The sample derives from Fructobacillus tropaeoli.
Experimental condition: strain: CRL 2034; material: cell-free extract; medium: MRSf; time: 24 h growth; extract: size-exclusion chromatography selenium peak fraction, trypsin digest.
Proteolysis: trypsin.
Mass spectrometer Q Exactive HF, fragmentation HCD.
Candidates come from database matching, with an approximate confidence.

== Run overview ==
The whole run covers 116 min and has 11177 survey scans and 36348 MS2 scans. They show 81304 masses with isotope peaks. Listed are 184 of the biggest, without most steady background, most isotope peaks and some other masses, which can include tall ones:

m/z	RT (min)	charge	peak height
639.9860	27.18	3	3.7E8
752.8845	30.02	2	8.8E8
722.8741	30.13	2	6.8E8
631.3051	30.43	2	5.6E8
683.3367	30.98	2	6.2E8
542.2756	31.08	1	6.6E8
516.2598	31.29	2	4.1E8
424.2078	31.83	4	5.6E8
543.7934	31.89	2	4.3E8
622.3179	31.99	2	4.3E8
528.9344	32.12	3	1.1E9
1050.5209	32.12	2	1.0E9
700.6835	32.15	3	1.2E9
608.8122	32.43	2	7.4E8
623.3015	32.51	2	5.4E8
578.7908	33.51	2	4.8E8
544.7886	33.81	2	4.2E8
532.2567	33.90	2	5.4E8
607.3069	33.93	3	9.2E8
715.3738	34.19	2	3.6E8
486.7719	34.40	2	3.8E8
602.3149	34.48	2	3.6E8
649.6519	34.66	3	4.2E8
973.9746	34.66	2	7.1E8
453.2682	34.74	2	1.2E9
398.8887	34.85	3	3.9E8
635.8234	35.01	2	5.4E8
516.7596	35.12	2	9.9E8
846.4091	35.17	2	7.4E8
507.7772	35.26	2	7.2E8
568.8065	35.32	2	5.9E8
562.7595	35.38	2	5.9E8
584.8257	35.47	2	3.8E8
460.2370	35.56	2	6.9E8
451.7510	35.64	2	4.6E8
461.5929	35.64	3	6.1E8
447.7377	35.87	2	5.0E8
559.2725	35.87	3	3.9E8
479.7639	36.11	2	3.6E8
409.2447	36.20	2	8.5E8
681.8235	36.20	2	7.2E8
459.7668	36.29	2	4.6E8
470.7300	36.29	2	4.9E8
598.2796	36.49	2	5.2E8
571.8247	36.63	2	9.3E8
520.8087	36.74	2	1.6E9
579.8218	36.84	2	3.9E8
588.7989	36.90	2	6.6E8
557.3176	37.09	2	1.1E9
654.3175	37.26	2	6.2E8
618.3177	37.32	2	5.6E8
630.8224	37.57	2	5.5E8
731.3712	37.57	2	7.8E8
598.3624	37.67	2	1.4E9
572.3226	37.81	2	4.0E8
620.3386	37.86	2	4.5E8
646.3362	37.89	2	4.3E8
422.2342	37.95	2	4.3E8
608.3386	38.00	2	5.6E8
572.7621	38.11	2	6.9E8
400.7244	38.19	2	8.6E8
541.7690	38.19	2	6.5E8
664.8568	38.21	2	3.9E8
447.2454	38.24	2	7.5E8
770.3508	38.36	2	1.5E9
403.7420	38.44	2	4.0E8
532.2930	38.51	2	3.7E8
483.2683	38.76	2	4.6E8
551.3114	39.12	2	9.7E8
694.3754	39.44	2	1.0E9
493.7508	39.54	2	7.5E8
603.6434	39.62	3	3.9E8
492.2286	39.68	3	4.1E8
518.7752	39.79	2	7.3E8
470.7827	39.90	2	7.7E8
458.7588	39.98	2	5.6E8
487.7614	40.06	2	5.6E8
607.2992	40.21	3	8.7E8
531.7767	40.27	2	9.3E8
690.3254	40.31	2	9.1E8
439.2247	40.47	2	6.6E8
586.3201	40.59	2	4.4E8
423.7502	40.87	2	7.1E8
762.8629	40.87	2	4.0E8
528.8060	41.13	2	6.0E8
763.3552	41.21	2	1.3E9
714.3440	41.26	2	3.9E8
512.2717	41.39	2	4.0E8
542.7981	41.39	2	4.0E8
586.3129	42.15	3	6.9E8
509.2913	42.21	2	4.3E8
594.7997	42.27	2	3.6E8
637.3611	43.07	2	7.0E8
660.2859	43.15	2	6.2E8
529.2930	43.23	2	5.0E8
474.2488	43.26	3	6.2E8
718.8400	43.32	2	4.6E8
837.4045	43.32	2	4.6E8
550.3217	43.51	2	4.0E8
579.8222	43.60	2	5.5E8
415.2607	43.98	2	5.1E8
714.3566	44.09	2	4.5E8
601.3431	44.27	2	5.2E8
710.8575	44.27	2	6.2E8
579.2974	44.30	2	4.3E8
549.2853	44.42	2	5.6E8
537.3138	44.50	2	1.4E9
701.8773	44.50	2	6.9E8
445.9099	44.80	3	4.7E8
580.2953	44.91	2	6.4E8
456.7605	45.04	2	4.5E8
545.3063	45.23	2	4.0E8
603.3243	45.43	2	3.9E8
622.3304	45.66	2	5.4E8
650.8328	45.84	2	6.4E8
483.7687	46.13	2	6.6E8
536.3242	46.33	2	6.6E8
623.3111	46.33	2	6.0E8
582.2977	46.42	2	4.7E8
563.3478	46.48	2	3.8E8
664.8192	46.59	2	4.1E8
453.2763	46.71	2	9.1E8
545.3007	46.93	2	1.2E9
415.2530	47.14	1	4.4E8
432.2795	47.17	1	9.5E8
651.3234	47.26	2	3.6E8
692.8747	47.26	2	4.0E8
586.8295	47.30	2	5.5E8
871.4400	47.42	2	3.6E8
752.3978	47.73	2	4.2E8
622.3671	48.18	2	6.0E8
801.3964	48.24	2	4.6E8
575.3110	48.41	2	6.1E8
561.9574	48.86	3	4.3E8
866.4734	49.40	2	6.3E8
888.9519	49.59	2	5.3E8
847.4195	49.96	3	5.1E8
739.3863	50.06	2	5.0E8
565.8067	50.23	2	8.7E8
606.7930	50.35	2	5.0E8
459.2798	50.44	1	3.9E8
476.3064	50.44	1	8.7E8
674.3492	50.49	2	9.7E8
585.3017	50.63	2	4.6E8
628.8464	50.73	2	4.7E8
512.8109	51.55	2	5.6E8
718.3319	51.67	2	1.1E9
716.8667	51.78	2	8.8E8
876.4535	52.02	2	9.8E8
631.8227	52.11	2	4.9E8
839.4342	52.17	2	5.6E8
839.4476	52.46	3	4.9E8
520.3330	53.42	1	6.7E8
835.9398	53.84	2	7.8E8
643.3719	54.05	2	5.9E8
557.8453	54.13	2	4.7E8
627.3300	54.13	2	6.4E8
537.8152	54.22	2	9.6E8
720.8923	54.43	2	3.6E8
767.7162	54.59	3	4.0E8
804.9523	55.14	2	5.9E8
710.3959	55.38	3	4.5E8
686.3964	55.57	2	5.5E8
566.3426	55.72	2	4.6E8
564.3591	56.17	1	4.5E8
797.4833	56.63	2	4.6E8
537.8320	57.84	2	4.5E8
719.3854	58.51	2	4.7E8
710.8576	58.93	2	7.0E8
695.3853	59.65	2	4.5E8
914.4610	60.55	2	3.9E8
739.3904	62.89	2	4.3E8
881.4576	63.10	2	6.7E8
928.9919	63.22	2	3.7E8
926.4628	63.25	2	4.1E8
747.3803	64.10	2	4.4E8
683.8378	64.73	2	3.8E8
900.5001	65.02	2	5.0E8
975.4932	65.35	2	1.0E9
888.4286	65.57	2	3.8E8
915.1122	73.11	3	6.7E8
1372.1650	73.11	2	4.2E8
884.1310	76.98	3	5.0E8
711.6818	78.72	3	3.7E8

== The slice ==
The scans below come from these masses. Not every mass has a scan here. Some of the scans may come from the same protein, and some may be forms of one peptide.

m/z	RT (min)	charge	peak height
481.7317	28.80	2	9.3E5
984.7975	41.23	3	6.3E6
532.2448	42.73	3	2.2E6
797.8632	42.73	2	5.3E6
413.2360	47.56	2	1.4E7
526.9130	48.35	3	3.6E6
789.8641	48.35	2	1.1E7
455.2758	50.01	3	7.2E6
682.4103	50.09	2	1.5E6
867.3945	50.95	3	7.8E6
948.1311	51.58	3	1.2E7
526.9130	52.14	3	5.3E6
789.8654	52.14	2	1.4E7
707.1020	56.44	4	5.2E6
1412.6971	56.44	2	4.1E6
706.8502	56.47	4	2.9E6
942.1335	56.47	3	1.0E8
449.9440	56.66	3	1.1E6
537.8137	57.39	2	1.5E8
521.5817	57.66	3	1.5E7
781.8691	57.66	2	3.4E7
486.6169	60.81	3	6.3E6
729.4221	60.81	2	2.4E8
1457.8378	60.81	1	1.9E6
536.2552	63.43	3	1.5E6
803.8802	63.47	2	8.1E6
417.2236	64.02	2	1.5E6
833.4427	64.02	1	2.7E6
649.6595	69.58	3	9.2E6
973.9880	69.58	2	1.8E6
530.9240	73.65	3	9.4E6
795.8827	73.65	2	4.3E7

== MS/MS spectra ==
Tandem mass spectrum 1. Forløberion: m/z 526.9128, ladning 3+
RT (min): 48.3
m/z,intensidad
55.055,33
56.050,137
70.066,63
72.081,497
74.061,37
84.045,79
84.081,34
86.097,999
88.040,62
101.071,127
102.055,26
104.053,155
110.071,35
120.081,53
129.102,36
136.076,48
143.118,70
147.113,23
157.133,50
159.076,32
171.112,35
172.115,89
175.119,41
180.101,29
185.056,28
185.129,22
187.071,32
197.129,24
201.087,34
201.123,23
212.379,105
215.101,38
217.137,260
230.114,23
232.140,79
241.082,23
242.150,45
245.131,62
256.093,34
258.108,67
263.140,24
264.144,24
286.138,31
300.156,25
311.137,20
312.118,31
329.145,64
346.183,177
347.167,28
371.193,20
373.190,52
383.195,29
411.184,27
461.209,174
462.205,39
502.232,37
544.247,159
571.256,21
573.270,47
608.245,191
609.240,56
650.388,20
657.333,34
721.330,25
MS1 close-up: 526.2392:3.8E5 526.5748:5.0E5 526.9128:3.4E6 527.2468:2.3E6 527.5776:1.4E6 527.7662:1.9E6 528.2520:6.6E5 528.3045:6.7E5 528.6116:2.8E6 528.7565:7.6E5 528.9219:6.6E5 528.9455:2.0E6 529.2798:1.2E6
Best hit: MLQEAVDALM[Oxidation]DNGR
Conf.: 99%
Runners-up: n/a
From: DNA-directed RNA polymerase subunit beta' (rpoC, A0A3F3H2A3)
Annotated peaks:
86.097: immonium L/I
72.081: immonium V
217.137: a2
608.245: y5
346.183: y3
461.209: y4
544.247: y5-CH4SO
104.053: immonium M
101.071: immonium Q
84.045: immonium E-H2O
232.140: y2
143.118: int(AV-CO)
258.108: int(QE)
329.145: int(QEA)
88.040: immonium D
245.131: b2
373.190: b3
157.133: int(AL-CO)
573.270: b5
242.150: int(LQ)
175.119: y1
215.101: int(VD)
502.232: b4
171.112: int(AV)
657.333: y6-CH4SO
201.087: int(EA)
187.071: int(DA)
159.076: int(DA-CO)
286.138: int(AVD)
102.055: immonium E
721.330: y6
300.156: int(EAV)
230.114: int(QE-CO)
185.129: int(AL)
371.193: int(LQE)
311.137: int(QEA-H2O)

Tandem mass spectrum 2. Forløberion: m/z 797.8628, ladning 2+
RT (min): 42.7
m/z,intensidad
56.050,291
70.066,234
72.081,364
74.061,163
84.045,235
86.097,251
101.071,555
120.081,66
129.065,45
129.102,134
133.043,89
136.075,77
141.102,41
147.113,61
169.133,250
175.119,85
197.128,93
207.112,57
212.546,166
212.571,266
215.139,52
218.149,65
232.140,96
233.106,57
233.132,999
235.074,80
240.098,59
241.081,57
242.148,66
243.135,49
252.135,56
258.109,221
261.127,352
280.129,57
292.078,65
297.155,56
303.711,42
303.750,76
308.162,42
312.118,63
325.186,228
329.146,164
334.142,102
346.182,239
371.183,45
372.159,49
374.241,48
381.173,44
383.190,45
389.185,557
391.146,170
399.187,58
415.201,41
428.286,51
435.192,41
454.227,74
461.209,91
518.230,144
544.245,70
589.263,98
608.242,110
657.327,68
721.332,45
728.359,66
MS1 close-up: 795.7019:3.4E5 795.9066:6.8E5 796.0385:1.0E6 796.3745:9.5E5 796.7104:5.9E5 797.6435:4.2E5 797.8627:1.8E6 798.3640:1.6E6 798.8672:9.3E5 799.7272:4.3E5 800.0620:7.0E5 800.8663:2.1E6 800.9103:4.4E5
Compared with scan 1, the neutral mass is about 15.99 Da heavier. The peaks in common include scan 1's y1, y2, y3, y4, y5 and y6. Moved by the same mass: that scan's b2 to 261.127, b3 to 389.185, b4 to 518.230, b5 to 589.263.
Best hit: M[Oxidation]LQEAVDALM[Oxidation]DNGR
Conf.: 99%
Runners-up: n/a
From: DNA-directed RNA polymerase subunit beta' (rpoC, A0A3F3H2A3)
Annotated peaks:
233.132: a2
389.185: b3
101.071: immonium Q
72.081: immonium V
261.127: b2
86.097: immonium L/I
346.182: y3
84.045: immonium E-H2O
325.186: b3-CH4SO
329.146: int(QEA)
518.230: b4
608.242: y5
589.263: b5
232.140: y2
197.128: b2-CH4SO
461.209: y4
175.119: y1
454.227: b4-CH4SO
544.245: y5-CH4SO
657.327: y6-CH4SO
372.159: b3-NH3
721.332: y6

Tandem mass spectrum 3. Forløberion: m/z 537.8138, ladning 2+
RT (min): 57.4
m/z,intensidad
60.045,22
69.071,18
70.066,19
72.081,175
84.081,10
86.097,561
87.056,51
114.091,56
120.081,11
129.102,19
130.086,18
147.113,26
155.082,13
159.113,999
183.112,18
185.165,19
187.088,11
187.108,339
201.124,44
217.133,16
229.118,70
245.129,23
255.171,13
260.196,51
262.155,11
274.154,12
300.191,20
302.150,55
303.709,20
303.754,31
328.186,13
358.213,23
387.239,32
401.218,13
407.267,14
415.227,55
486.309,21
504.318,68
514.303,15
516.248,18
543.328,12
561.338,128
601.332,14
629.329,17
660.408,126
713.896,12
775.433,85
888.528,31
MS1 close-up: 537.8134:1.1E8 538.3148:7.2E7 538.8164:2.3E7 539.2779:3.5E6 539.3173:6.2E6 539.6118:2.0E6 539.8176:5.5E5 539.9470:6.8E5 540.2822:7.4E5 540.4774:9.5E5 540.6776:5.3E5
Best hit: SVIDVGPFLK
Conf.: 99%
Runners-up: n/a
From: DNA-directed RNA polymerase subunit beta' (rpoC, A0A3F3H2A3)
Annotated peaks:
159.113: a2
86.097: immonium L/I
187.108: b2
72.081: immonium V
561.338: y5
660.408: y6
775.433: y7
229.118: int(ID)
504.318: y4
302.150: int(GPF)
260.196: y2
201.124: int(ID-CO)
147.113: y1
245.129: int(PF)
358.213: int(PFL)
60.045: a1
486.309: y4-H2O
300.191: b3
129.102: y1-H2O
70.066: immonium P
130.086: y1-NH3
217.133: int(PF-CO)
407.267: y3
155.082: int(GP)
328.186: int(VID)
401.218: int(VGPF)
120.081: immonium F
84.081: immonium K-NH3

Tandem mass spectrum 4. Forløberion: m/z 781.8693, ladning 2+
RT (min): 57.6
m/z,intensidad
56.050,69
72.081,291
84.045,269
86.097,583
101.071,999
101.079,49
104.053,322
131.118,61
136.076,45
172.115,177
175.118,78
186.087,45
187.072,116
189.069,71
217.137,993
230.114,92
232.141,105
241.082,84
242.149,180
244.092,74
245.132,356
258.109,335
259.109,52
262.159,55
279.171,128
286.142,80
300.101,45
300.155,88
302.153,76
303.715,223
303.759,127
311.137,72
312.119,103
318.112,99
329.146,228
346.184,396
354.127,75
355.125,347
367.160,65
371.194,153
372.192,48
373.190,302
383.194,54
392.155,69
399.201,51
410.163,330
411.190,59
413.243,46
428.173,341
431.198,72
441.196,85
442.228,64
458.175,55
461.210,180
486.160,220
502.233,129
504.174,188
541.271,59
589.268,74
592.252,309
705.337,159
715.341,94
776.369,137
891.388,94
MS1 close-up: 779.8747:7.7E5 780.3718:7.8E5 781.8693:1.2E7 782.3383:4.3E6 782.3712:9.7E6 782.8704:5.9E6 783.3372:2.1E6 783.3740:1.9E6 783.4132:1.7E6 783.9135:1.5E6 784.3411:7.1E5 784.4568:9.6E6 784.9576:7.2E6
Against scan 1, this peptide measures about 15.99 Da lighter. Shared peaks include that scan's b2, b3, b4, y1, y2, y3 and y4. Shifted by that mass: scan 1's y5 to 592.252, y6 to 705.337.
Best hit: MLQEAVDALMDNGR
Conf.: 99%
Runners-up: n/a
From: DNA-directed RNA polymerase subunit beta' (rpoC, A0A3F3H2A3)
Annotated peaks:
101.071: immonium Q
217.137: a2
86.097: immonium L/I
346.184: y3
245.132: b2
258.109: int(QE)
104.053: immonium M
592.252: y5
373.190: b3
72.081: immonium V
84.045: immonium E-H2O
329.146: int(QEA)
242.149: int(LQ)
461.210: y4
705.337: y6
371.194: int(LQE)
776.369: y7
502.233: b4
187.072: int(DA)
232.141: y2
891.388: y8
230.114: int(QE-CO)
300.155: int(EAV)
286.142: int(AVD)
175.118: y1
311.137: int(QEA-H2O)
431.198: int(DALM)
442.228: int(LQEA)

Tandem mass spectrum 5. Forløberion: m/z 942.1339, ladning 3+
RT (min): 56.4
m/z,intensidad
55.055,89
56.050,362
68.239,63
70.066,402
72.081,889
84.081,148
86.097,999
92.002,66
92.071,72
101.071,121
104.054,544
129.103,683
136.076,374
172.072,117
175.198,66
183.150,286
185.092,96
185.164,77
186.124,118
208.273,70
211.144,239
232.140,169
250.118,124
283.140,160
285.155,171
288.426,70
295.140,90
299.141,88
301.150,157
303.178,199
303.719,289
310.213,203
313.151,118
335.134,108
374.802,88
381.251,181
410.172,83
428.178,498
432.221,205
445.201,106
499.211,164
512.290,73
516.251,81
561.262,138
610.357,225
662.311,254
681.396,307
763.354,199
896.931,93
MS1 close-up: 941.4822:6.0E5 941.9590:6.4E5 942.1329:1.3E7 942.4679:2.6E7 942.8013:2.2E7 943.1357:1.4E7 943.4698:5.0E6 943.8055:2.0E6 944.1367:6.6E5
Best hit: DGKPIVAPSQDMVIGNYYLTTEEAGR
Conf.: 90%
Runners-up: n/a
From: DNA-directed RNA polymerase subunit beta' (rpoC, A0A3F3H2A3)
Annotated peaks:
86.097: immonium L/I
72.081: immonium V
104.054: immonium M
428.178: int(PSQD)
70.066: immonium P
136.076: immonium Y
681.396: b7
183.150: int(PI-CO)
662.311: y6
211.144: int(PI)
610.357: b6
432.221: y4
310.213: int(PIV)
763.354: y7
303.178: y3
381.251: int(PIVA)
285.155: int(IGN)
232.140: y2
283.140: b3-H2O
301.150: b3
84.081: immonium K-NH3
561.262: y5
101.071: immonium Q
313.151: int(PSQ)
186.124: int(GK)
172.072: int(GN)
335.134: int(GNY)
185.092: int(PS)
295.140: int(PSQ-H2O)

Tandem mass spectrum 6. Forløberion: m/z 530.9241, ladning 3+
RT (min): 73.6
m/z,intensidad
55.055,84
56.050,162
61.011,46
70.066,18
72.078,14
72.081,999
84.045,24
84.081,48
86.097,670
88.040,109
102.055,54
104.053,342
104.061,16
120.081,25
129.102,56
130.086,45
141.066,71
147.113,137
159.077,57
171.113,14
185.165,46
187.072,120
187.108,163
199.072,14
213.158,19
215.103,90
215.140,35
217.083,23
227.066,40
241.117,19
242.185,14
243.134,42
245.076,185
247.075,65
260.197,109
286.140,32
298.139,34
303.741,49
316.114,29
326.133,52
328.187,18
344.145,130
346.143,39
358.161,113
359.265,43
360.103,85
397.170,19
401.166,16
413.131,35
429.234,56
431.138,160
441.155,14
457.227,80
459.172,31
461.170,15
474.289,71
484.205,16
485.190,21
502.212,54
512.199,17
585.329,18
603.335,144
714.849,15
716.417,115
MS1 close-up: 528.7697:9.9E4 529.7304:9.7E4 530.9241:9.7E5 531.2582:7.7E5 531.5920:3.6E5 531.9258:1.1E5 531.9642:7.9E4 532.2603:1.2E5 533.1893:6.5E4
Best hit: ADEDVMDVLEDVIK
Conf.: 99%
Runners-up: n/a
From: DNA-directed RNA polymerase subunit beta' (rpoC, A0A3F3H2A3)
Annotated peaks:
72.081: immonium V
86.097: immonium L/I
104.053: immonium M
245.076: int(DE)
187.108: int(DV-CO)
431.138: b4
603.335: y5
147.113: y1
344.145: int(EDV)
187.072: b2
716.417: y6
358.161: int(LED)
88.040: immonium D
260.197: y2
215.103: int(DV)
360.103: int(DED)
457.227: int(DVLE)
474.289: y4
247.075: int(MD)
159.077: a2
129.102: y1-H2O
102.055: immonium E
326.133: int(EDV-H2O)
84.081: immonium K-NH3
185.165: int(VL-CO)
130.086: y1-NH3
359.265: y3
243.134: int(LE)
227.066: int(DE-H2O)
346.143: int(DVM)
215.140: int(LE-CO)
413.131: b4-H2O
459.172: int(DEDV)
316.114: b3
84.045: immonium E-H2O
217.083: int(DE-CO)
213.158: int(VL)
585.329: y5-H2O
328.187: int(DVL)
512.199: b5-H2O
461.170: int(DVMD)
242.185: y2-H2O

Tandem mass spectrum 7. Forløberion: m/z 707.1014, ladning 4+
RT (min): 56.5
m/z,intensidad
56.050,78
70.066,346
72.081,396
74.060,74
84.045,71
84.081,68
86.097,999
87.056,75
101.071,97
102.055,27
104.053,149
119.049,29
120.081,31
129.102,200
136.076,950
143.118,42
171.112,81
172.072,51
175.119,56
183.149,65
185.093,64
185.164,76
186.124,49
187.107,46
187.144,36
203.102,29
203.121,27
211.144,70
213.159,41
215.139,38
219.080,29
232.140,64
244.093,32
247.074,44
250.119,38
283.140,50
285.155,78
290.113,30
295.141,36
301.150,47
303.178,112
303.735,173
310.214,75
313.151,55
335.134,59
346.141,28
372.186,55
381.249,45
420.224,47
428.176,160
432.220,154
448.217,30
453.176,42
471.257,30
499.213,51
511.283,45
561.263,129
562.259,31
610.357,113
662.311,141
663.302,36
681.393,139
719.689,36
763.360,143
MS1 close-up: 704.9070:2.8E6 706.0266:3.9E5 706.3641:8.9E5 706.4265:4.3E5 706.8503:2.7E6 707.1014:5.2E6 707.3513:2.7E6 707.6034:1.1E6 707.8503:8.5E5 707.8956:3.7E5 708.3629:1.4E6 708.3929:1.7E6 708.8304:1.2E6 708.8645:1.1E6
Best hit: DGKPIVAPSQDMVIGNYYLTTEEAGR at M+1
Conf.: 85%
Runners-up: n/a
From: DNA-directed RNA polymerase subunit beta' (rpoC, A0A3F3H2A3)
Annotated peaks:
86.097: immonium L/I
136.076: immonium Y
72.081: immonium V
70.066: immonium P
428.176: int(PSQD)
432.220: y4
104.053: immonium M
763.360: y7
662.311: y6
681.393: b7
561.263: y5
610.357: b6
303.178: y3
101.071: immonium Q
171.112: int(VA)
285.155: int(IGN)
185.164: int(IV-CO)
310.214: int(PIV)
87.056: immonium N
74.060: immonium T
84.045: immonium E-H2O
211.144: int(PI)
84.081: immonium K-NH3
183.149: int(PI-CO)
232.140: y2
185.093: int(PS)
335.134: int(GNY)
175.119: y1
313.151: int(PSQ)
172.072: int(GN)
283.140: b3-H2O
186.124: int(GK)
301.150: b3
381.249: int(PIVA)
511.283: b5
247.074: int(DM)
143.118: int(VA-CO)
213.159: int(IV)
215.139: int(LT)
295.141: int(PSQ-H2O)
187.144: int(LT-CO)
244.093: int(QD)
448.217: int(IGNY)
203.102: int(TT)
219.080: int(DM-CO)
346.141: int(DMV)
102.055: immonium E

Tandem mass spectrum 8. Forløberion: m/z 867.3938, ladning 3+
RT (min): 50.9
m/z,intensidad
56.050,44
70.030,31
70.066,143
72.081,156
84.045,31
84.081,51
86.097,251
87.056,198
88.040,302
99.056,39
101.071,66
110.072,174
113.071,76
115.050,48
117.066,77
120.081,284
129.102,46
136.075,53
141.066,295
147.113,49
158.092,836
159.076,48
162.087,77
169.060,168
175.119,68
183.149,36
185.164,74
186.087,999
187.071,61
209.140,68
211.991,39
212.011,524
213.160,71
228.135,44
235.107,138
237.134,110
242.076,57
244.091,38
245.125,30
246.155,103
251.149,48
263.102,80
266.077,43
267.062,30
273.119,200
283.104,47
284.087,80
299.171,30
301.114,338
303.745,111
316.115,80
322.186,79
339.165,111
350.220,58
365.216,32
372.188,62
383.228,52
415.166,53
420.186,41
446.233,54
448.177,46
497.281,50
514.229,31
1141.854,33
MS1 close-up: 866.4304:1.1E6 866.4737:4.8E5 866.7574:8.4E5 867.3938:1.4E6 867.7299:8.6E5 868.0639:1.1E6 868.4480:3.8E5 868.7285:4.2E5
Best hit: NADFDGDQMAIHVPLSDEAQAEAR
Conf.: 65%
Runners-up: n/a
From: DNA-directed RNA polymerase subunit beta' (rpoC, A0A3F3H2A3), if the peptide is right
Annotated peaks:
186.087: b2
158.092: a2
301.114: b3
88.040: immonium D
120.081: immonium F
86.097: immonium L/I
273.119: a3
87.056: a1
110.072: immonium H
169.060: b2-NH3
72.081: immonium V
70.066: immonium P
235.107: int(DF-CO)
237.134: int(HV)
246.155: y2
263.102: int(DF)
284.087: b3-NH3
316.115: int(DEA)
322.186: int(AIH)
209.140: int(HV-CO)
175.119: y1
101.071: immonium Q
187.071: int(AD)
350.220: int(IHV)
446.233: y4
159.076: int(AD-CO)
251.149: int(IH)
283.104: b3-H2O
448.177: b4
420.186: a4
244.091: int(DQ)
84.045: immonium E-H2O

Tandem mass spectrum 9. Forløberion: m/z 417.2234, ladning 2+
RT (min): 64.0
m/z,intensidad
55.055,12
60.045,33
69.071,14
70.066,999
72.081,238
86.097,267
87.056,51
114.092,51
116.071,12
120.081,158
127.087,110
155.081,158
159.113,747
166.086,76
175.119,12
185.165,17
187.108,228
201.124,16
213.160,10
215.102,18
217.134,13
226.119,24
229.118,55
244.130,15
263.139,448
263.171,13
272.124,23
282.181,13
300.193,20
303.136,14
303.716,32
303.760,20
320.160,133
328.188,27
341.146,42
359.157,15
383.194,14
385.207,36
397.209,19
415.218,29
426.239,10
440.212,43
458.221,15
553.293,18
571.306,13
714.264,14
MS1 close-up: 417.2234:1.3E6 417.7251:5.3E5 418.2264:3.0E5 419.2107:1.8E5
Compared with scan 3, the neutral mass is about 241.18 Da lighter. Shared peaks include scan 3's b2 and b3. Shifted by that mass: scan 3's y3 to 166.086 (y1 here), y4 to 263.139 (y2 here), y5 to 320.160 (y3 here).
Best hit: SVIDVGPF
Conf.: 99%
Runners-up: n/a
From: DNA-directed RNA polymerase subunit beta' (rpoC, A0A3F3H2A3)
Annotated peaks:
70.066: immonium P
159.113: a2
263.139: y2
86.097: immonium L/I
72.081: immonium V
187.108: b2
120.081: immonium F
155.081: int(GP)
320.160: y3
127.087: int(GP-CO)
166.086: y1
229.118: int(ID)
385.207: int(IDVG)
60.045: a1
415.218: b4
328.188: int(VID)
272.124: int(DVG)
300.193: b3
397.209: b4-H2O
215.102: int(DV)
553.293: b6-H2O
185.165: int(VI-CO)
201.124: int(ID-CO)
282.181: b3-H2O
571.306: b6
213.160: int(VI)

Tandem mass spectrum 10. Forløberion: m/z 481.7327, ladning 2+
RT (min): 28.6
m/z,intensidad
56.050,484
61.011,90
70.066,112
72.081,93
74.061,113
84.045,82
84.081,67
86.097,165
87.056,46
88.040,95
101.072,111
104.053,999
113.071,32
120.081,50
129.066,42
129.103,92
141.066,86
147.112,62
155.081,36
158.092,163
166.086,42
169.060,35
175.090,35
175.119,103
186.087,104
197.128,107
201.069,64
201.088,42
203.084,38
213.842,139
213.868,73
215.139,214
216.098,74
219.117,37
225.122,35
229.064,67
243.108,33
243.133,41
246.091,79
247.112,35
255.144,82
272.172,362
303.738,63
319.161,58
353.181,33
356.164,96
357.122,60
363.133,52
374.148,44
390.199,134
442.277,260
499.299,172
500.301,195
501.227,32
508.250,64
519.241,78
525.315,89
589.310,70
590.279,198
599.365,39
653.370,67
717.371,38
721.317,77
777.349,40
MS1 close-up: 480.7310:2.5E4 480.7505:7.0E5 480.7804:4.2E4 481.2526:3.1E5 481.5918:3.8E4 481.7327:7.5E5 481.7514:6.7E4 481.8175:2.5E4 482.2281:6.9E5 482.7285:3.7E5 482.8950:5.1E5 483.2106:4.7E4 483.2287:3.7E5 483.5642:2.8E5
Best hit: MNQM[Oxidation]GLPR
Conf.: 99%
Runners-up: n/a
From: DNA-directed RNA polymerase subunit beta' (rpoC, A0A3F3H2A3)
Annotated peaks:
104.053: immonium M
272.172: y2
442.277: y4
86.097: immonium L/I
158.092: y1-NH3
70.066: immonium P
101.072: immonium Q
175.119: y1
525.315: y5-CH4SO
84.045: immonium Q-NH3
255.144: y2-NH3
246.091: b2
589.310: y5
653.370: y6-CH4SO
229.064: b2-NH3
357.122: b3-NH3
87.056: immonium N
374.148: b3
717.371: y6

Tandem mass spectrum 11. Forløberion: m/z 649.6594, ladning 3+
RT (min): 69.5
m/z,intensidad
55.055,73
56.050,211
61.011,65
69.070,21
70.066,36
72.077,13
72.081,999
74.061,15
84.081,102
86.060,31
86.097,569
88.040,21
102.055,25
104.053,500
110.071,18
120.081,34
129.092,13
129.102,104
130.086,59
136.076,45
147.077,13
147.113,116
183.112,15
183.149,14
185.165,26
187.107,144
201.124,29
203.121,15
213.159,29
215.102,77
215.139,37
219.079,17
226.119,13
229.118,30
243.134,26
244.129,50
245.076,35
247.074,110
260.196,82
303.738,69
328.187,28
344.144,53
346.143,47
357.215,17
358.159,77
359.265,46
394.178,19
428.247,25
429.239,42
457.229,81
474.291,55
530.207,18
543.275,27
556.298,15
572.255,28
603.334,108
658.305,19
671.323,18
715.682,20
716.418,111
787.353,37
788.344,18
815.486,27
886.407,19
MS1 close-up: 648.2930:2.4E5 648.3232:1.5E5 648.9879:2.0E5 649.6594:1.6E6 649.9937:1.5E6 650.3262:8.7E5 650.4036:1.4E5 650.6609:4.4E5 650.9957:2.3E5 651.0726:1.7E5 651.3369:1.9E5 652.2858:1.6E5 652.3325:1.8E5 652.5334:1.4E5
Relative to scan 6, the neutral mass is about 356.21 Da heavier. Recurring here: scan 6's y1, y2, y3, y4, y5 and y6. Moved by the same mass: that scan's b2 to 543.275 (b5 here), b4 to 787.353 (b7 here).
Best hit: IDKADEDVMDVLEDVIK
Conf.: 99%
Runners-up: n/a
From: DNA-directed RNA polymerase subunit beta' (rpoC, A0A3F3H2A3)
Annotated peaks:
72.081: immonium V
86.097: immonium L/I
104.053: immonium M
187.107: int(DV-CO)
147.113: y1
716.418: y6
247.074: int(MD)
603.334: y5
129.102: y1-H2O
84.081: immonium K-NH3
260.196: y2
457.229: int(DVLE)
358.159: int(LED)
215.102: int(DV)
130.086: y1-NH3
474.291: y4
344.144: int(EDV)
244.129: int(DK)
346.143: int(DVM)
359.265: y3
787.353: b7
215.139: int(LE-CO)
245.076: int(DE)
229.118: b2
201.124: a2
213.159: int(VL)
328.187: int(DVL)
815.486: y7
543.275: b5
243.134: int(LE)
185.165: int(VL-CO)
428.247: b4
102.055: immonium E
88.040: immonium D
394.178: b7++
886.407: b8
357.215: b3
219.079: int(MD-CO)
74.061: y1++

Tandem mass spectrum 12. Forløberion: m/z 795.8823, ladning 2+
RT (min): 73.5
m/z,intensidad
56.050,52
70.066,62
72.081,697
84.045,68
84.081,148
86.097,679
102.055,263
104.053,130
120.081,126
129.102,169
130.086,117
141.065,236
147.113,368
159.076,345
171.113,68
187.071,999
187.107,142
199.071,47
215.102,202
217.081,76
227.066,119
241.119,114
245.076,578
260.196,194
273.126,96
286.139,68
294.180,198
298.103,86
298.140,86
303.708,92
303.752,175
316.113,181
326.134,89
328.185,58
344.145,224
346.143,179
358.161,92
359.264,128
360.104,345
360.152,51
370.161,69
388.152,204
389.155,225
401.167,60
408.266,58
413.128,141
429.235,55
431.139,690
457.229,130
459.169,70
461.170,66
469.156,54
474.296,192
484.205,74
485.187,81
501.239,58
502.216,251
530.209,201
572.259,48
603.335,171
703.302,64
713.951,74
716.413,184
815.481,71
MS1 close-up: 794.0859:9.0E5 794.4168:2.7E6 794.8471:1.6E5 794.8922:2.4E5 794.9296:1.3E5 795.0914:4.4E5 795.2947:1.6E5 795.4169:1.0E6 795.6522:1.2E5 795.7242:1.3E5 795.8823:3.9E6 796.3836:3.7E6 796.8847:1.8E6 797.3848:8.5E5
The same neutral mass as scan 6, at another charge and at about the same time. The peaks in common include scan 6's b3, b4, y1, y2, y3, y4, y5 and y6.
Best hit: ADEDVMDVLEDVIK
Conf.: 99%
Runners-up: n/a
From: DNA-directed RNA polymerase subunit beta' (rpoC, A0A3F3H2A3)
Annotated peaks:
187.071: b2
72.081: immonium V
431.139: b4
86.097: immonium L/I
245.076: int(DE)
147.113: y1
360.104: int(DED)
159.076: a2
102.055: immonium E
502.216: a5
344.145: int(EDV)
215.102: int(DV)
530.209: b5
260.196: y2
474.296: y4
716.413: y6
316.113: b3
346.143: int(DVM)
603.335: y5
129.102: y1-H2O
84.081: immonium K-NH3
187.107: int(DV-CO)
413.128: b4-H2O
104.053: immonium M
457.229: int(DVLE)
359.264: y3
227.066: int(DE-H2O)
130.086: y1-NH3
358.161: int(LED)
326.134: int(EDV-H2O)
298.103: b3-H2O
217.081: int(DE-CO)
815.481: y7
459.169: int(DEDV)
84.045: immonium E-H2O
461.170: int(DVMD)
328.185: int(DVL)

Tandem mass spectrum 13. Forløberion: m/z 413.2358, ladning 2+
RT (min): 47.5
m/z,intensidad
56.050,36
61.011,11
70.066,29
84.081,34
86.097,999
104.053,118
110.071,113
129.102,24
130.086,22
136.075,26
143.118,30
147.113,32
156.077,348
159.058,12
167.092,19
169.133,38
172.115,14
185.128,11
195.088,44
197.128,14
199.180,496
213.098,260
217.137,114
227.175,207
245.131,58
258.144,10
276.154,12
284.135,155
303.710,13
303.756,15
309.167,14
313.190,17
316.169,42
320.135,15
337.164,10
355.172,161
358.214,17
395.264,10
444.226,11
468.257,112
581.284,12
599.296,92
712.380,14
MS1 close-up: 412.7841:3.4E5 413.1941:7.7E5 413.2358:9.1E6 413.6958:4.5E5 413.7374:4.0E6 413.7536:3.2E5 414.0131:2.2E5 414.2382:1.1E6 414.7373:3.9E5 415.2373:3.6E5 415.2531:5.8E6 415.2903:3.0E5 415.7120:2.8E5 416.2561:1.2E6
Best hit: LLMLAAGH
Conf.: 99%
Runners-up: n/a
From: DNA-directed RNA polymerase subunit beta' (rpoC, A0A3F3H2A3)
Annotated peaks:
86.097: immonium L/I
199.180: a2
156.077: y1
213.098: y2
227.175: b2
355.172: y4
284.135: y3
104.053: immonium M
217.137: int(LM-CO)
110.071: immonium H
468.257: y5
599.296: y6
245.131: int(LM)
195.088: y2-H2O
316.169: int(MLA)
358.214: b3
712.380: y7
185.128: int(LA)
337.164: y4-H2O

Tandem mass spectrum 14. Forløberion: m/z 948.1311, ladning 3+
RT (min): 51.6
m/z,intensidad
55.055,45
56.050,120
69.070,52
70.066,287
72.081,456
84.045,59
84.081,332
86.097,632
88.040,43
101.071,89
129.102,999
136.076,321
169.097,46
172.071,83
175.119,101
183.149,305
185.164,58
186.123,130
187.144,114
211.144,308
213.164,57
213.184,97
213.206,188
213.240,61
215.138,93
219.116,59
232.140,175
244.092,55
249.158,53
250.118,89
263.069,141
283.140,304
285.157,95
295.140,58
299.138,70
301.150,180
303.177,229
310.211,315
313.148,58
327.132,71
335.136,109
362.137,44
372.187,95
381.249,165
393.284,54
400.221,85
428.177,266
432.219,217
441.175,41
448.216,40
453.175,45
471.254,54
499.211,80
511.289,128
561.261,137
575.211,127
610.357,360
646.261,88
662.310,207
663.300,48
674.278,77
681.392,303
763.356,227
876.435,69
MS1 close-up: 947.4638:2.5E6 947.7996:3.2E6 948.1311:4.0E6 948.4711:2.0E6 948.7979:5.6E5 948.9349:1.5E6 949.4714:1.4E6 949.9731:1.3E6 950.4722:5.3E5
Best hit: DGKPIVAPSQDM[Oxidation]VIGNYYLTTEEAGR at M+2
Conf.: 80%
Runners-up: DGKPIVAPSQDM[Oxidation]VIGN[Deamidated]YYLTTEEAGR at M+1 (5%)
Deamidation and a 13C precursor both add about 1 Da.
From: DNA-directed RNA polymerase subunit beta' (rpoC, A0A3F3H2A3)
Annotated peaks under the best match:
86.097: immonium L/I
72.081: immonium V
610.357: b6
84.081: immonium K-NH3
136.076: immonium Y
310.211: int(PIV)
211.144: int(PI)
183.149: int(PI-CO)
283.140: b3-H2O
681.392: b7
70.066: immonium P
428.177: int(PSQD)
303.177: y3
763.356: y7
432.219: y4
662.310: y6
301.150: b3
232.140: y2
381.249: int(PIVA)
263.069: int(DM[Oxidation])
561.261: y5
186.123: int(GK)
511.289: b5
575.211: int(PSQDM[Oxidation])
187.144: int(LT-CO)
335.136: int(GNY)
175.119: y1
285.157: int(IGN)
215.138: int(LT)
101.071: immonium Q
172.071: int(GN)
674.278: int(PSQDM[Oxidation]V)
327.132: int(YY)
299.138: int(YY-CO)
876.435: y8
84.045: immonium E-H2O
313.148: int(PSQ)
295.140: int(PSQ-H2O)
244.092: int(QD)
169.097: int(AP)
362.137: int(DM[Oxidation]V)
88.040: a1
441.175: int(NYY)
448.216: int(IGNY)

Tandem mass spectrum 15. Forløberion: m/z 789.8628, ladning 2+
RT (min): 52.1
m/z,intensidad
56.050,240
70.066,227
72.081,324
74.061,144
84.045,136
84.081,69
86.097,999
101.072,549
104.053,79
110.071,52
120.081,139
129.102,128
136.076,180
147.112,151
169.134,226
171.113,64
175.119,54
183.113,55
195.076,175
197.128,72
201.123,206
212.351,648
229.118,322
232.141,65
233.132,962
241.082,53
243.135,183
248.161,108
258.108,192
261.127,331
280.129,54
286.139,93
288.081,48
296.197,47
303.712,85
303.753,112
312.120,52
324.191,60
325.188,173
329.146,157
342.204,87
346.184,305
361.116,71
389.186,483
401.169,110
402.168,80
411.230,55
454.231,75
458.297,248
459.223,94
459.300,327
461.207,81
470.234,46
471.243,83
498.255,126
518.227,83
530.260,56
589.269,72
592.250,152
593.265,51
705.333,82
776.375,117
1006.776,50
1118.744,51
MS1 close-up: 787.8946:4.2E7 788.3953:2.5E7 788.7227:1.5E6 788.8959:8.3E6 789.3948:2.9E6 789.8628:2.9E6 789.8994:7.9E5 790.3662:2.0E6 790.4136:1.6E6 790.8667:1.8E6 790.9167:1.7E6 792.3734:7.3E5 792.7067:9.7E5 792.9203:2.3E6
Same neutral mass as scan 1, in a different charge state, but 4 min later. A modification may sit on another residue here, which would move the fragments between the two sites. Shared peaks include that scan's y1, y2, y3 and y4.
Best hit: M[Oxidation]LQEAVDALMDNGR
Conf.: 99%
Runners-up: n/a
From: DNA-directed RNA polymerase subunit beta' (rpoC, A0A3F3H2A3)
Annotated peaks:
86.097: immonium L/I
233.132: a2
101.072: immonium Q
389.186: b3
261.127: b2
72.081: immonium V
346.184: y3
325.188: b3-CH4SO
329.146: int(QEA)
592.250: y5
84.045: immonium E-H2O
776.375: y7
286.139: int(AVD)
518.227: b4
705.333: y6
461.207: y4
104.053: immonium M
454.231: b4-CH4SO
197.128: b2-CH4SO
589.269: b5
361.116: int(MDN)
232.141: y2
175.119: y1

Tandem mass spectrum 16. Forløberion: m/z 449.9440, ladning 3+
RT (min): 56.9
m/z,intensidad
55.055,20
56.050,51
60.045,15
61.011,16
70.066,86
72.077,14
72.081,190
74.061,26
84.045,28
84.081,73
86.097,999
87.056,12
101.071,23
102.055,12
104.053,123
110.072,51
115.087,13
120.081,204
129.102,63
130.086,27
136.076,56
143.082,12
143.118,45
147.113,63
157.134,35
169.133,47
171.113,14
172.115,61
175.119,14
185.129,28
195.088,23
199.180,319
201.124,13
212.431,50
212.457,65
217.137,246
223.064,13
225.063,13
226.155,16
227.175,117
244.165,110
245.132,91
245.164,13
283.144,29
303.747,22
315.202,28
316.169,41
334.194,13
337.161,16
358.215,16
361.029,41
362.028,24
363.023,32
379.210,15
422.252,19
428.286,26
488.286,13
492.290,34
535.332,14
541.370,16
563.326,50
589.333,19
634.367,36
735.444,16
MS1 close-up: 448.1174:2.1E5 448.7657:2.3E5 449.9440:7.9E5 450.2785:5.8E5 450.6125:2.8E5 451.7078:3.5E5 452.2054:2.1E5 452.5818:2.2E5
Relative to scan 13, the neutral mass is about 522.35 Da heavier. Shared peaks include that scan's b2 and b3. Shifted by that mass: that scan's y2 to 735.444 (y7 here).
Best hit: LLMLAAGHILAPK
Conf.: 99%
Runners-up: n/a
From: DNA-directed RNA polymerase subunit beta' (rpoC, A0A3F3H2A3)
Annotated peaks:
86.097: immonium L/I
199.180: a2
217.137: int(LM-CO)
104.053: immonium M
227.175: b2
244.165: y2
245.132: int(LM)
70.066: immonium P
84.081: immonium K-NH3
129.102: y1-H2O
147.113: y1
110.072: immonium H
316.169: int(MLA)
157.134: int(LA-CO)
185.129: int(LA)
315.202: y3
130.086: y1-NH3
428.286: y4
74.061: y1++
195.088: int(GH)
541.370: y5
226.155: y2-H2O
337.161: int(AAGH)
735.444: y7
358.215: b3
379.210: int(AGHI)
115.087: int(AA-CO)
143.082: int(AA)

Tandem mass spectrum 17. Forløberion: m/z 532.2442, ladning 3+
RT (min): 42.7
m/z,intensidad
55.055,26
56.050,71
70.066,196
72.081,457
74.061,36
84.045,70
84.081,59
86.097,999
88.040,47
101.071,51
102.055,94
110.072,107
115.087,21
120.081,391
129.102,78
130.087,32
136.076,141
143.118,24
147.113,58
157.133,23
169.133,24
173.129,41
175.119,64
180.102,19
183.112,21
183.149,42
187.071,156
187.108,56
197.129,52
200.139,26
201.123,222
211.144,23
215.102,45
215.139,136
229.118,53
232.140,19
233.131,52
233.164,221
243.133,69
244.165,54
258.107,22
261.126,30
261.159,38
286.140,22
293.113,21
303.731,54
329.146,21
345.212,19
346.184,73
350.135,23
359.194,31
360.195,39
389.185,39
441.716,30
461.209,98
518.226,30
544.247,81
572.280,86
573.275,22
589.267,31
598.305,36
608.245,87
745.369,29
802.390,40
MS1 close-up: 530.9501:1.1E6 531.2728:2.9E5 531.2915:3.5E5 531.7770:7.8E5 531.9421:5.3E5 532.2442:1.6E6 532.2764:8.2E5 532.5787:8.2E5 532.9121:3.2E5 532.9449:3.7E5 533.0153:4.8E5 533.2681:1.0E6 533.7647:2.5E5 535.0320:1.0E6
The same neutral mass as scan 2, at another charge and at about the same time. Shared peaks include scan 2's b3, b4, b5, y1, y2, y3, y4 and y5.
Best hit: M[Oxidation]LQEAVDALM[Oxidation]DNGR
Conf.: 99%
Runners-up: n/a
From: DNA-directed RNA polymerase subunit beta' (rpoC, A0A3F3H2A3)
Annotated peaks:
86.097: immonium L/I
72.081: immonium V
461.209: y4
102.055: immonium E
608.245: y5
544.247: y5-CH4SO
346.184: y3
84.045: immonium E-H2O
175.119: y1
197.129: b2-CH4SO
233.131: a2
101.071: immonium Q
88.040: immonium D
389.185: b3
589.267: b5
261.126: b2
518.226: b4
286.140: int(AVD)
329.146: int(QEA)
232.140: y2

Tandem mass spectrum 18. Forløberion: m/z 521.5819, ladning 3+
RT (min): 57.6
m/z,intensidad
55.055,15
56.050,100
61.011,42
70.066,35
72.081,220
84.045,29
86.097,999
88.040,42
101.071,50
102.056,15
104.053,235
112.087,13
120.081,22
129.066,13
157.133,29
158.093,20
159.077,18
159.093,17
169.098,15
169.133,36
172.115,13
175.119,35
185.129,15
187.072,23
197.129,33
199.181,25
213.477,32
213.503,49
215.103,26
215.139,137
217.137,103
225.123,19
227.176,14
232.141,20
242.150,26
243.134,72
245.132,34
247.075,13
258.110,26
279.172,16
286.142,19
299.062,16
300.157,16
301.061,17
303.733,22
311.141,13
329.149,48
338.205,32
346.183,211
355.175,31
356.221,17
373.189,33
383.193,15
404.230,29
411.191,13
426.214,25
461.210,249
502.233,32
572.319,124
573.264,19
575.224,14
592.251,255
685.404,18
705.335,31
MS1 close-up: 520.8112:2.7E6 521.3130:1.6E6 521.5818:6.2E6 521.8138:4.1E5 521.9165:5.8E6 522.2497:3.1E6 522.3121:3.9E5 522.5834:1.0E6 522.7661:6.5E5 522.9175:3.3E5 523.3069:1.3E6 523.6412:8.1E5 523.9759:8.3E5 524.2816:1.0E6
The same neutral mass as scan 4, at another charge and at about the same time. Recurring here: that scan's b3, b4, y1, y2, y3, y4, y5 and y6.
Best hit: MLQEAVDALMDNGR
Conf.: 99%
Runners-up: n/a
From: DNA-directed RNA polymerase subunit beta' (rpoC, A0A3F3H2A3)
Annotated peaks:
86.097: immonium L/I
592.251: y5
461.210: y4
104.053: immonium M
72.081: immonium V
346.183: y3
217.137: a2
101.071: immonium Q
88.040: immonium D
175.119: y1
245.132: b2
373.189: b3
502.233: b4
705.335: y6
157.133: int(AL-CO)
84.045: immonium E-H2O
215.103: int(VD)
258.110: int(QE)
242.150: int(LQ)
187.072: int(DA)
232.141: y2
158.093: y1-NH3
573.264: b5
286.142: int(AVD)
159.077: int(DA-CO)
300.157: int(EAV)
185.129: int(AL)
102.056: immonium E
575.224: y5-NH3
112.087: immonium R-NH3
247.075: int(MD)
Probably mixed in: EILLPAWAK/2 at m/z 520.81, with b2 243.134, b3 356.221, y3 404.230, y5 572.319, y6 685.404

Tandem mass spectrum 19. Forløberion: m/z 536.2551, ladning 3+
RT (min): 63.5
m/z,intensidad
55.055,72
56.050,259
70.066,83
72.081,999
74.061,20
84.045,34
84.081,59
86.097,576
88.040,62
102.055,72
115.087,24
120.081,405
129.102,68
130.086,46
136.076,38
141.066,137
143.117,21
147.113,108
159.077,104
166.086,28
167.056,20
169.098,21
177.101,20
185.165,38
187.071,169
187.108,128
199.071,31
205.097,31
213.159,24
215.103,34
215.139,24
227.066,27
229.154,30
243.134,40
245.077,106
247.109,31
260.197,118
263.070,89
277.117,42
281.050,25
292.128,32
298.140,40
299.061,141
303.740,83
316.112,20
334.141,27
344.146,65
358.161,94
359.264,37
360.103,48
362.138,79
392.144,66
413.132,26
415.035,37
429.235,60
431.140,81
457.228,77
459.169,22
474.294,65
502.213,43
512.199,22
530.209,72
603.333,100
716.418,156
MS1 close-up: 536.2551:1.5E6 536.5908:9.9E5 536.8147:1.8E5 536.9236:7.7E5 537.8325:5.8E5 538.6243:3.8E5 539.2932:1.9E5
Against scan 6, this peptide measures about 15.99 Da heavier. Recurring here: scan 6's b3, b4, y1, y2, y3, y4, y5 and y6.
Best hit: ADEDVM[Oxidation]DVLEDVIK
Conf.: 99%
Runners-up: n/a
From: DNA-directed RNA polymerase subunit beta' (rpoC, A0A3F3H2A3)
Annotated peaks:
72.081: immonium V
86.097: immonium L/I
187.071: b2
716.418: y6
187.108: int(DV-CO)
260.197: y2
147.113: y1
245.077: int(DE)
159.077: a2
603.333: y5
358.161: int(LED)
263.070: int(M[Oxidation]D)
431.140: b4
362.138: int(DVM[Oxidation])
457.228: int(DVLE)
102.055: immonium E
530.209: b5
129.102: y1-H2O
344.146: int(EDV)
474.294: y4
88.040: immonium D
84.081: immonium K-NH3
360.103: int(DED)
130.086: y1-NH3
502.213: a5
243.134: int(LE)
185.165: int(VL-CO)
359.264: y3
84.045: immonium E-H2O
215.103: int(DV)
247.109: int(VM[Oxidation])
227.066: int(DE-H2O)
413.132: b4-H2O
215.139: int(LE-CO)
213.159: int(VL)
459.169: int(DEDV)
512.199: b5-H2O
316.112: b3
74.061: y1++

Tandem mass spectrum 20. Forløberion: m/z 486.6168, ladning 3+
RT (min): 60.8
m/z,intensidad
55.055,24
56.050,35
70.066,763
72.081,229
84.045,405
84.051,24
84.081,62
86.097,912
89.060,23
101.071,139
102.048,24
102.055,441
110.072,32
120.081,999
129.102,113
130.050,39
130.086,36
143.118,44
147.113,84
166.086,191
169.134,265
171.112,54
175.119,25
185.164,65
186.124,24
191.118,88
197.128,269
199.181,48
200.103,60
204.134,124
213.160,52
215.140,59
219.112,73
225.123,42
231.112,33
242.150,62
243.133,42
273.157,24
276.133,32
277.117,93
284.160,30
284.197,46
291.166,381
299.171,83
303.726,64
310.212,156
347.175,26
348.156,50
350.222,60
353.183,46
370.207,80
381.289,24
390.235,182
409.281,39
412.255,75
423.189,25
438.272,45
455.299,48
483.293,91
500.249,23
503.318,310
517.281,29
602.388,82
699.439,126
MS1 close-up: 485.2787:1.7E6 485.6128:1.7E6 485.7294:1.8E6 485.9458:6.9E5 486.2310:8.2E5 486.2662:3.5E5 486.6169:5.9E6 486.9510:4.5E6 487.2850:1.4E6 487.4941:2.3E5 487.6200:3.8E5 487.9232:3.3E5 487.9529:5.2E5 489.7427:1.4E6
Best hit: LGIQAFEPVLVSGK
Conf.: 99%
Runners-up: n/a
From: DNA-directed RNA polymerase subunit beta' (rpoC, A0A3F3H2A3)
Annotated peaks:
120.081: immonium F
86.097: immonium L/I
70.066: immonium P
102.055: immonium E
84.045: immonium E-H2O
291.166: y3
503.318: y5
197.128: int(PV)
169.134: int(PV-CO)
72.081: immonium V
390.235: y4
310.212: int(PVL)
101.071: immonium Q
699.439: y7
204.134: y2
129.102: y1-H2O
277.117: int(FE)
483.293: b5
191.118: int(AF-CO)
147.113: y1
299.171: int(GIQ)
602.388: y6
370.207: int(GIQA)
412.255: b4
219.112: int(AF)
185.164: int(VL-CO)
84.081: immonium K-NH3
242.150: int(IQ)
350.222: y7++
200.103: int(QA)
171.112: b2
213.160: int(VL)
348.156: int(AFE)
455.299: a5
284.197: b3
143.118: a2
409.281: int(PVLV)
130.086: y1-NH3
273.157: y3-H2O
186.124: y2-H2O

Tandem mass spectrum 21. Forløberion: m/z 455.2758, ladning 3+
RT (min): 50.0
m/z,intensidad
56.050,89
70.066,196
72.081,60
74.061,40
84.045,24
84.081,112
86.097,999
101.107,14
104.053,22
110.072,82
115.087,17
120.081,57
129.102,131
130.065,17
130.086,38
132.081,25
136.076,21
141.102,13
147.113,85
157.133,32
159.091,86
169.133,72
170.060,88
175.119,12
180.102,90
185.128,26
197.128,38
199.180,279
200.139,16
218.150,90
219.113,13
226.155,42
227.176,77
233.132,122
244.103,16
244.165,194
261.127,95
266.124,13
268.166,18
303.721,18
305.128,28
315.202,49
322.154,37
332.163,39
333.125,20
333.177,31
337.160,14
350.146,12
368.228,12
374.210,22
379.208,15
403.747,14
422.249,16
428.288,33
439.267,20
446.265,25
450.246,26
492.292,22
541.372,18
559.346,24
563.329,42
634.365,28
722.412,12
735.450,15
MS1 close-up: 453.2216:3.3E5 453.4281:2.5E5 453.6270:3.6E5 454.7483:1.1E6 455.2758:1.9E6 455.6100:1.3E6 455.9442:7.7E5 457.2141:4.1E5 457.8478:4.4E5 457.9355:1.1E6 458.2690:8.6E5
Compared with scan 16, this peptide measures about 16.00 Da heavier. Shared peaks include that scan's b2, y1, y1++, y2, y3, y4, y5 and y7. Shifted by that mass: that scan's b3 to 374.210.
Best hit: LLM[Oxidation]LAAGHILAPK
Conf.: 99%
Runners-up: n/a
From: DNA-directed RNA polymerase subunit beta' (rpoC, A0A3F3H2A3)
Annotated peaks:
86.097: immonium L/I
199.180: a2
70.066: immonium P
244.165: y2
129.102: y1-H2O
233.132: int(LM[Oxidation]-CO)
84.081: immonium K-NH3
261.127: int(LM[Oxidation])
147.113: y1
110.072: immonium H
227.176: b2
315.202: y3
226.155: y2-H2O
74.061: y1++
332.163: int(M[Oxidation]LA)
130.086: y1-NH3
428.288: y4
157.133: int(LA-CO)
185.128: int(LA)
104.053: immonium M
374.210: b3
439.267: y9++
541.372: y5
379.208: int(AGHI)
735.450: y7
101.107: immonium K
403.747: y8++
337.160: int(AAGH)
266.124: int(AGH)
368.228: y7++

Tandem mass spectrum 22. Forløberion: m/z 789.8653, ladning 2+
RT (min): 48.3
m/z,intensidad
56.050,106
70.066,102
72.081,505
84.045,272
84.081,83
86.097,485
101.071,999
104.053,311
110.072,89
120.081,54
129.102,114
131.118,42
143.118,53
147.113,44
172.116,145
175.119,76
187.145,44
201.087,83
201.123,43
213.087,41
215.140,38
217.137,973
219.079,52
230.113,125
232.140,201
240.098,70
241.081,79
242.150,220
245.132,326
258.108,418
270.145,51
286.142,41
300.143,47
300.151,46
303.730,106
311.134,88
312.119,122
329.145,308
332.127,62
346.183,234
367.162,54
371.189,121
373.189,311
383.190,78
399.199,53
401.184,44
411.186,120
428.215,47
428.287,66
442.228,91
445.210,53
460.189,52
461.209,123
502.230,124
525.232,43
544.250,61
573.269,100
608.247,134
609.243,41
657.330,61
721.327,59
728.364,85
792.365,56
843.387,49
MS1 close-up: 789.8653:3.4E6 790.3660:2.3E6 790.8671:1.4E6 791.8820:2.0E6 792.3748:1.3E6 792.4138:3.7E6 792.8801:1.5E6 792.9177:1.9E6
Same neutral mass as scan 1, at another charge and at about the same time. Shared peaks include scan 1's b4, b5, y1, y2, y3, y4, y5 and y6.
Best hit: MLQEAVDALM[Oxidation]DNGR
Conf.: 99%
Runners-up: n/a
From: DNA-directed RNA polymerase subunit beta' (rpoC, A0A3F3H2A3)
Annotated peaks:
101.071: immonium Q
217.137: a2
72.081: immonium V
86.097: immonium L/I
258.108: int(QE)
245.132: b2
104.053: immonium M
373.189: b3
329.145: int(QEA)
84.045: immonium E-H2O
346.183: y3
242.150: int(LQ)
232.140: y2
608.247: y5
230.113: int(QE-CO)
502.230: b4
461.209: y4
371.189: int(LQE)
573.269: b5
442.228: int(LQEA)
311.134: int(QEA-H2O)
728.364: y7-CH4SO
201.087: int(EA)
175.119: y1
240.098: int(QE-H2O)
544.250: y5-CH4SO
657.330: y6-CH4SO
721.327: y6
792.365: y7
428.215: int(QEAV)
286.142: int(AVD)

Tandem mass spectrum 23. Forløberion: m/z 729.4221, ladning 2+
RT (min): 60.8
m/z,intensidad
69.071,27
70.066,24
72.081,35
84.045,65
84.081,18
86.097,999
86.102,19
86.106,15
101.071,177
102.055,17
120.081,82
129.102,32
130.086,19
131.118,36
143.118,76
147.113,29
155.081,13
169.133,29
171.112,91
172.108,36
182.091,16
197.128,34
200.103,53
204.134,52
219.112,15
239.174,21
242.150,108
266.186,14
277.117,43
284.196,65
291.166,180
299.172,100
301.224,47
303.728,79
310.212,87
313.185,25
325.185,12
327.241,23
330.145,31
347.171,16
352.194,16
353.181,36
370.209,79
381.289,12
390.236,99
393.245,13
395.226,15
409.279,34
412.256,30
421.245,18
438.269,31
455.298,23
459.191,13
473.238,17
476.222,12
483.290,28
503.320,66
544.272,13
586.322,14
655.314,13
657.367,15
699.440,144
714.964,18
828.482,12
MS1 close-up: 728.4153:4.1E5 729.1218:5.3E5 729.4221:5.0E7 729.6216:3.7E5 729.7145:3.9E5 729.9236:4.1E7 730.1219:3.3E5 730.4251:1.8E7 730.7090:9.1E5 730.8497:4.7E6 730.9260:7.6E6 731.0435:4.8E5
Same neutral mass as scan 20, in a different charge state and at about the same time. The peaks in common include that scan's b4, b5, y1, y2, y3, y4, y5 and y7.
Best hit: LGIQAFEPVLVSGK
Conf.: 99%
Runners-up: n/a
From: DNA-directed RNA polymerase subunit beta' (rpoC, A0A3F3H2A3)
Annotated peaks:
86.097: immonium L/I
291.166: y3
101.071: immonium Q
699.440: y7
242.150: int(IQ)
299.172: int(GIQ)
390.236: y4
171.112: b2
310.212: int(PVL)
120.081: immonium F
370.209: int(GIQA)
143.118: a2
503.320: y5
284.196: b3
84.045: immonium E-H2O
200.103: int(QA)
204.134: y2
277.117: int(FE)
172.108: int(QA-CO)
72.081: immonium V
197.128: int(PV)
409.279: int(PVLV)
129.102: y1-H2O
412.256: b4
169.133: int(PV-CO)
147.113: y1
483.290: b5
313.185: int(IQA)
70.066: immonium P
455.298: a5
130.086: y1-NH3
84.081: immonium K-NH3
473.238: int(FEPV)
102.055: immonium E
347.171: int(QAF)
219.112: int(AF)
395.226: b4-NH3
266.186: b3-H2O
828.482: y8

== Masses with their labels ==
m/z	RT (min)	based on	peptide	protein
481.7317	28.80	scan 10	MNQM[Oxidation]GLPR	rpoC
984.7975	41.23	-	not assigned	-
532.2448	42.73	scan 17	M[Oxidation]LQEAVDALM[Oxidation]DNGR	rpoC
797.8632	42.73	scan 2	M[Oxidation]LQEAVDALM[Oxidation]DNGR	rpoC
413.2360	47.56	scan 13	LLMLAAGH	rpoC
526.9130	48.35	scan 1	MLQEAVDALM[Oxidation]DNGR	rpoC
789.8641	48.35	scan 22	MLQEAVDALM[Oxidation]DNGR	rpoC
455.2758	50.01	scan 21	LLM[Oxidation]LAAGHILAPK	rpoC
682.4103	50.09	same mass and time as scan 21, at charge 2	LLM[Oxidation]LAAGHILAPK	rpoC
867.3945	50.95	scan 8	NADFDGDQMAIHVPLSDEAQAEAR (uncertain)	rpoC, if the peptide is right
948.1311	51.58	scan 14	DGKPIVAPSQDM[Oxidation]VIGNYYLTTEEAGR at M+2 (uncertain)	rpoC
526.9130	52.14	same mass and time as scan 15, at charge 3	M[Oxidation]LQEAVDALMDNGR	rpoC
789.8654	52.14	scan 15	M[Oxidation]LQEAVDALMDNGR	rpoC
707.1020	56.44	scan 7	DGKPIVAPSQDMVIGNYYLTTEEAGR at M+1	rpoC
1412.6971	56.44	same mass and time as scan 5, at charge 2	DGKPIVAPSQDMVIGNYYLTTEEAGR	rpoC
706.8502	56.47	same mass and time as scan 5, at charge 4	DGKPIVAPSQDMVIGNYYLTTEEAGR	rpoC
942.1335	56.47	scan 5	DGKPIVAPSQDMVIGNYYLTTEEAGR	rpoC
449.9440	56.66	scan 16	LLMLAAGHILAPK	rpoC
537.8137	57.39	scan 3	SVIDVGPFLK	rpoC
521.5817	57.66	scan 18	MLQEAVDALMDNGR	rpoC
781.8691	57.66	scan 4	MLQEAVDALMDNGR	rpoC
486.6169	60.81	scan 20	LGIQAFEPVLVSGK	rpoC
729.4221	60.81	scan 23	LGIQAFEPVLVSGK	rpoC
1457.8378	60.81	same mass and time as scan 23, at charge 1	LGIQAFEPVLVSGK	rpoC
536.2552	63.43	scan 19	ADEDVM[Oxidation]DVLEDVIK	rpoC
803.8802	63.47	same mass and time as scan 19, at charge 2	ADEDVM[Oxidation]DVLEDVIK	rpoC
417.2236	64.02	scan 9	SVIDVGPF	rpoC
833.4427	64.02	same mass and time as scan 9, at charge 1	SVIDVGPF	rpoC
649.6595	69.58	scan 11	IDKADEDVMDVLEDVIK	rpoC
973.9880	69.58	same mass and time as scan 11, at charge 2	IDKADEDVMDVLEDVIK	rpoC
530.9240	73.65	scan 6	ADEDVMDVLEDVIK	rpoC
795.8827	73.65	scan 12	ADEDVMDVLEDVIK	rpoC

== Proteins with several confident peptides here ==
- Scans 1, 2, 3, 4, 5, 6, 7, 9, 10, 11, 12, 13, 14, 15, 16, 17, 18, 19, 20, 21, 22 and 23: 10 peptides of DNA-directed RNA polymerase subunit beta' (rpoC, A0A3F3H2A3). These scans cover residues 288-301, 343-360, 391-407, 422-435 and 472-510 of its 1217 residues. Scan 8 may belong here too.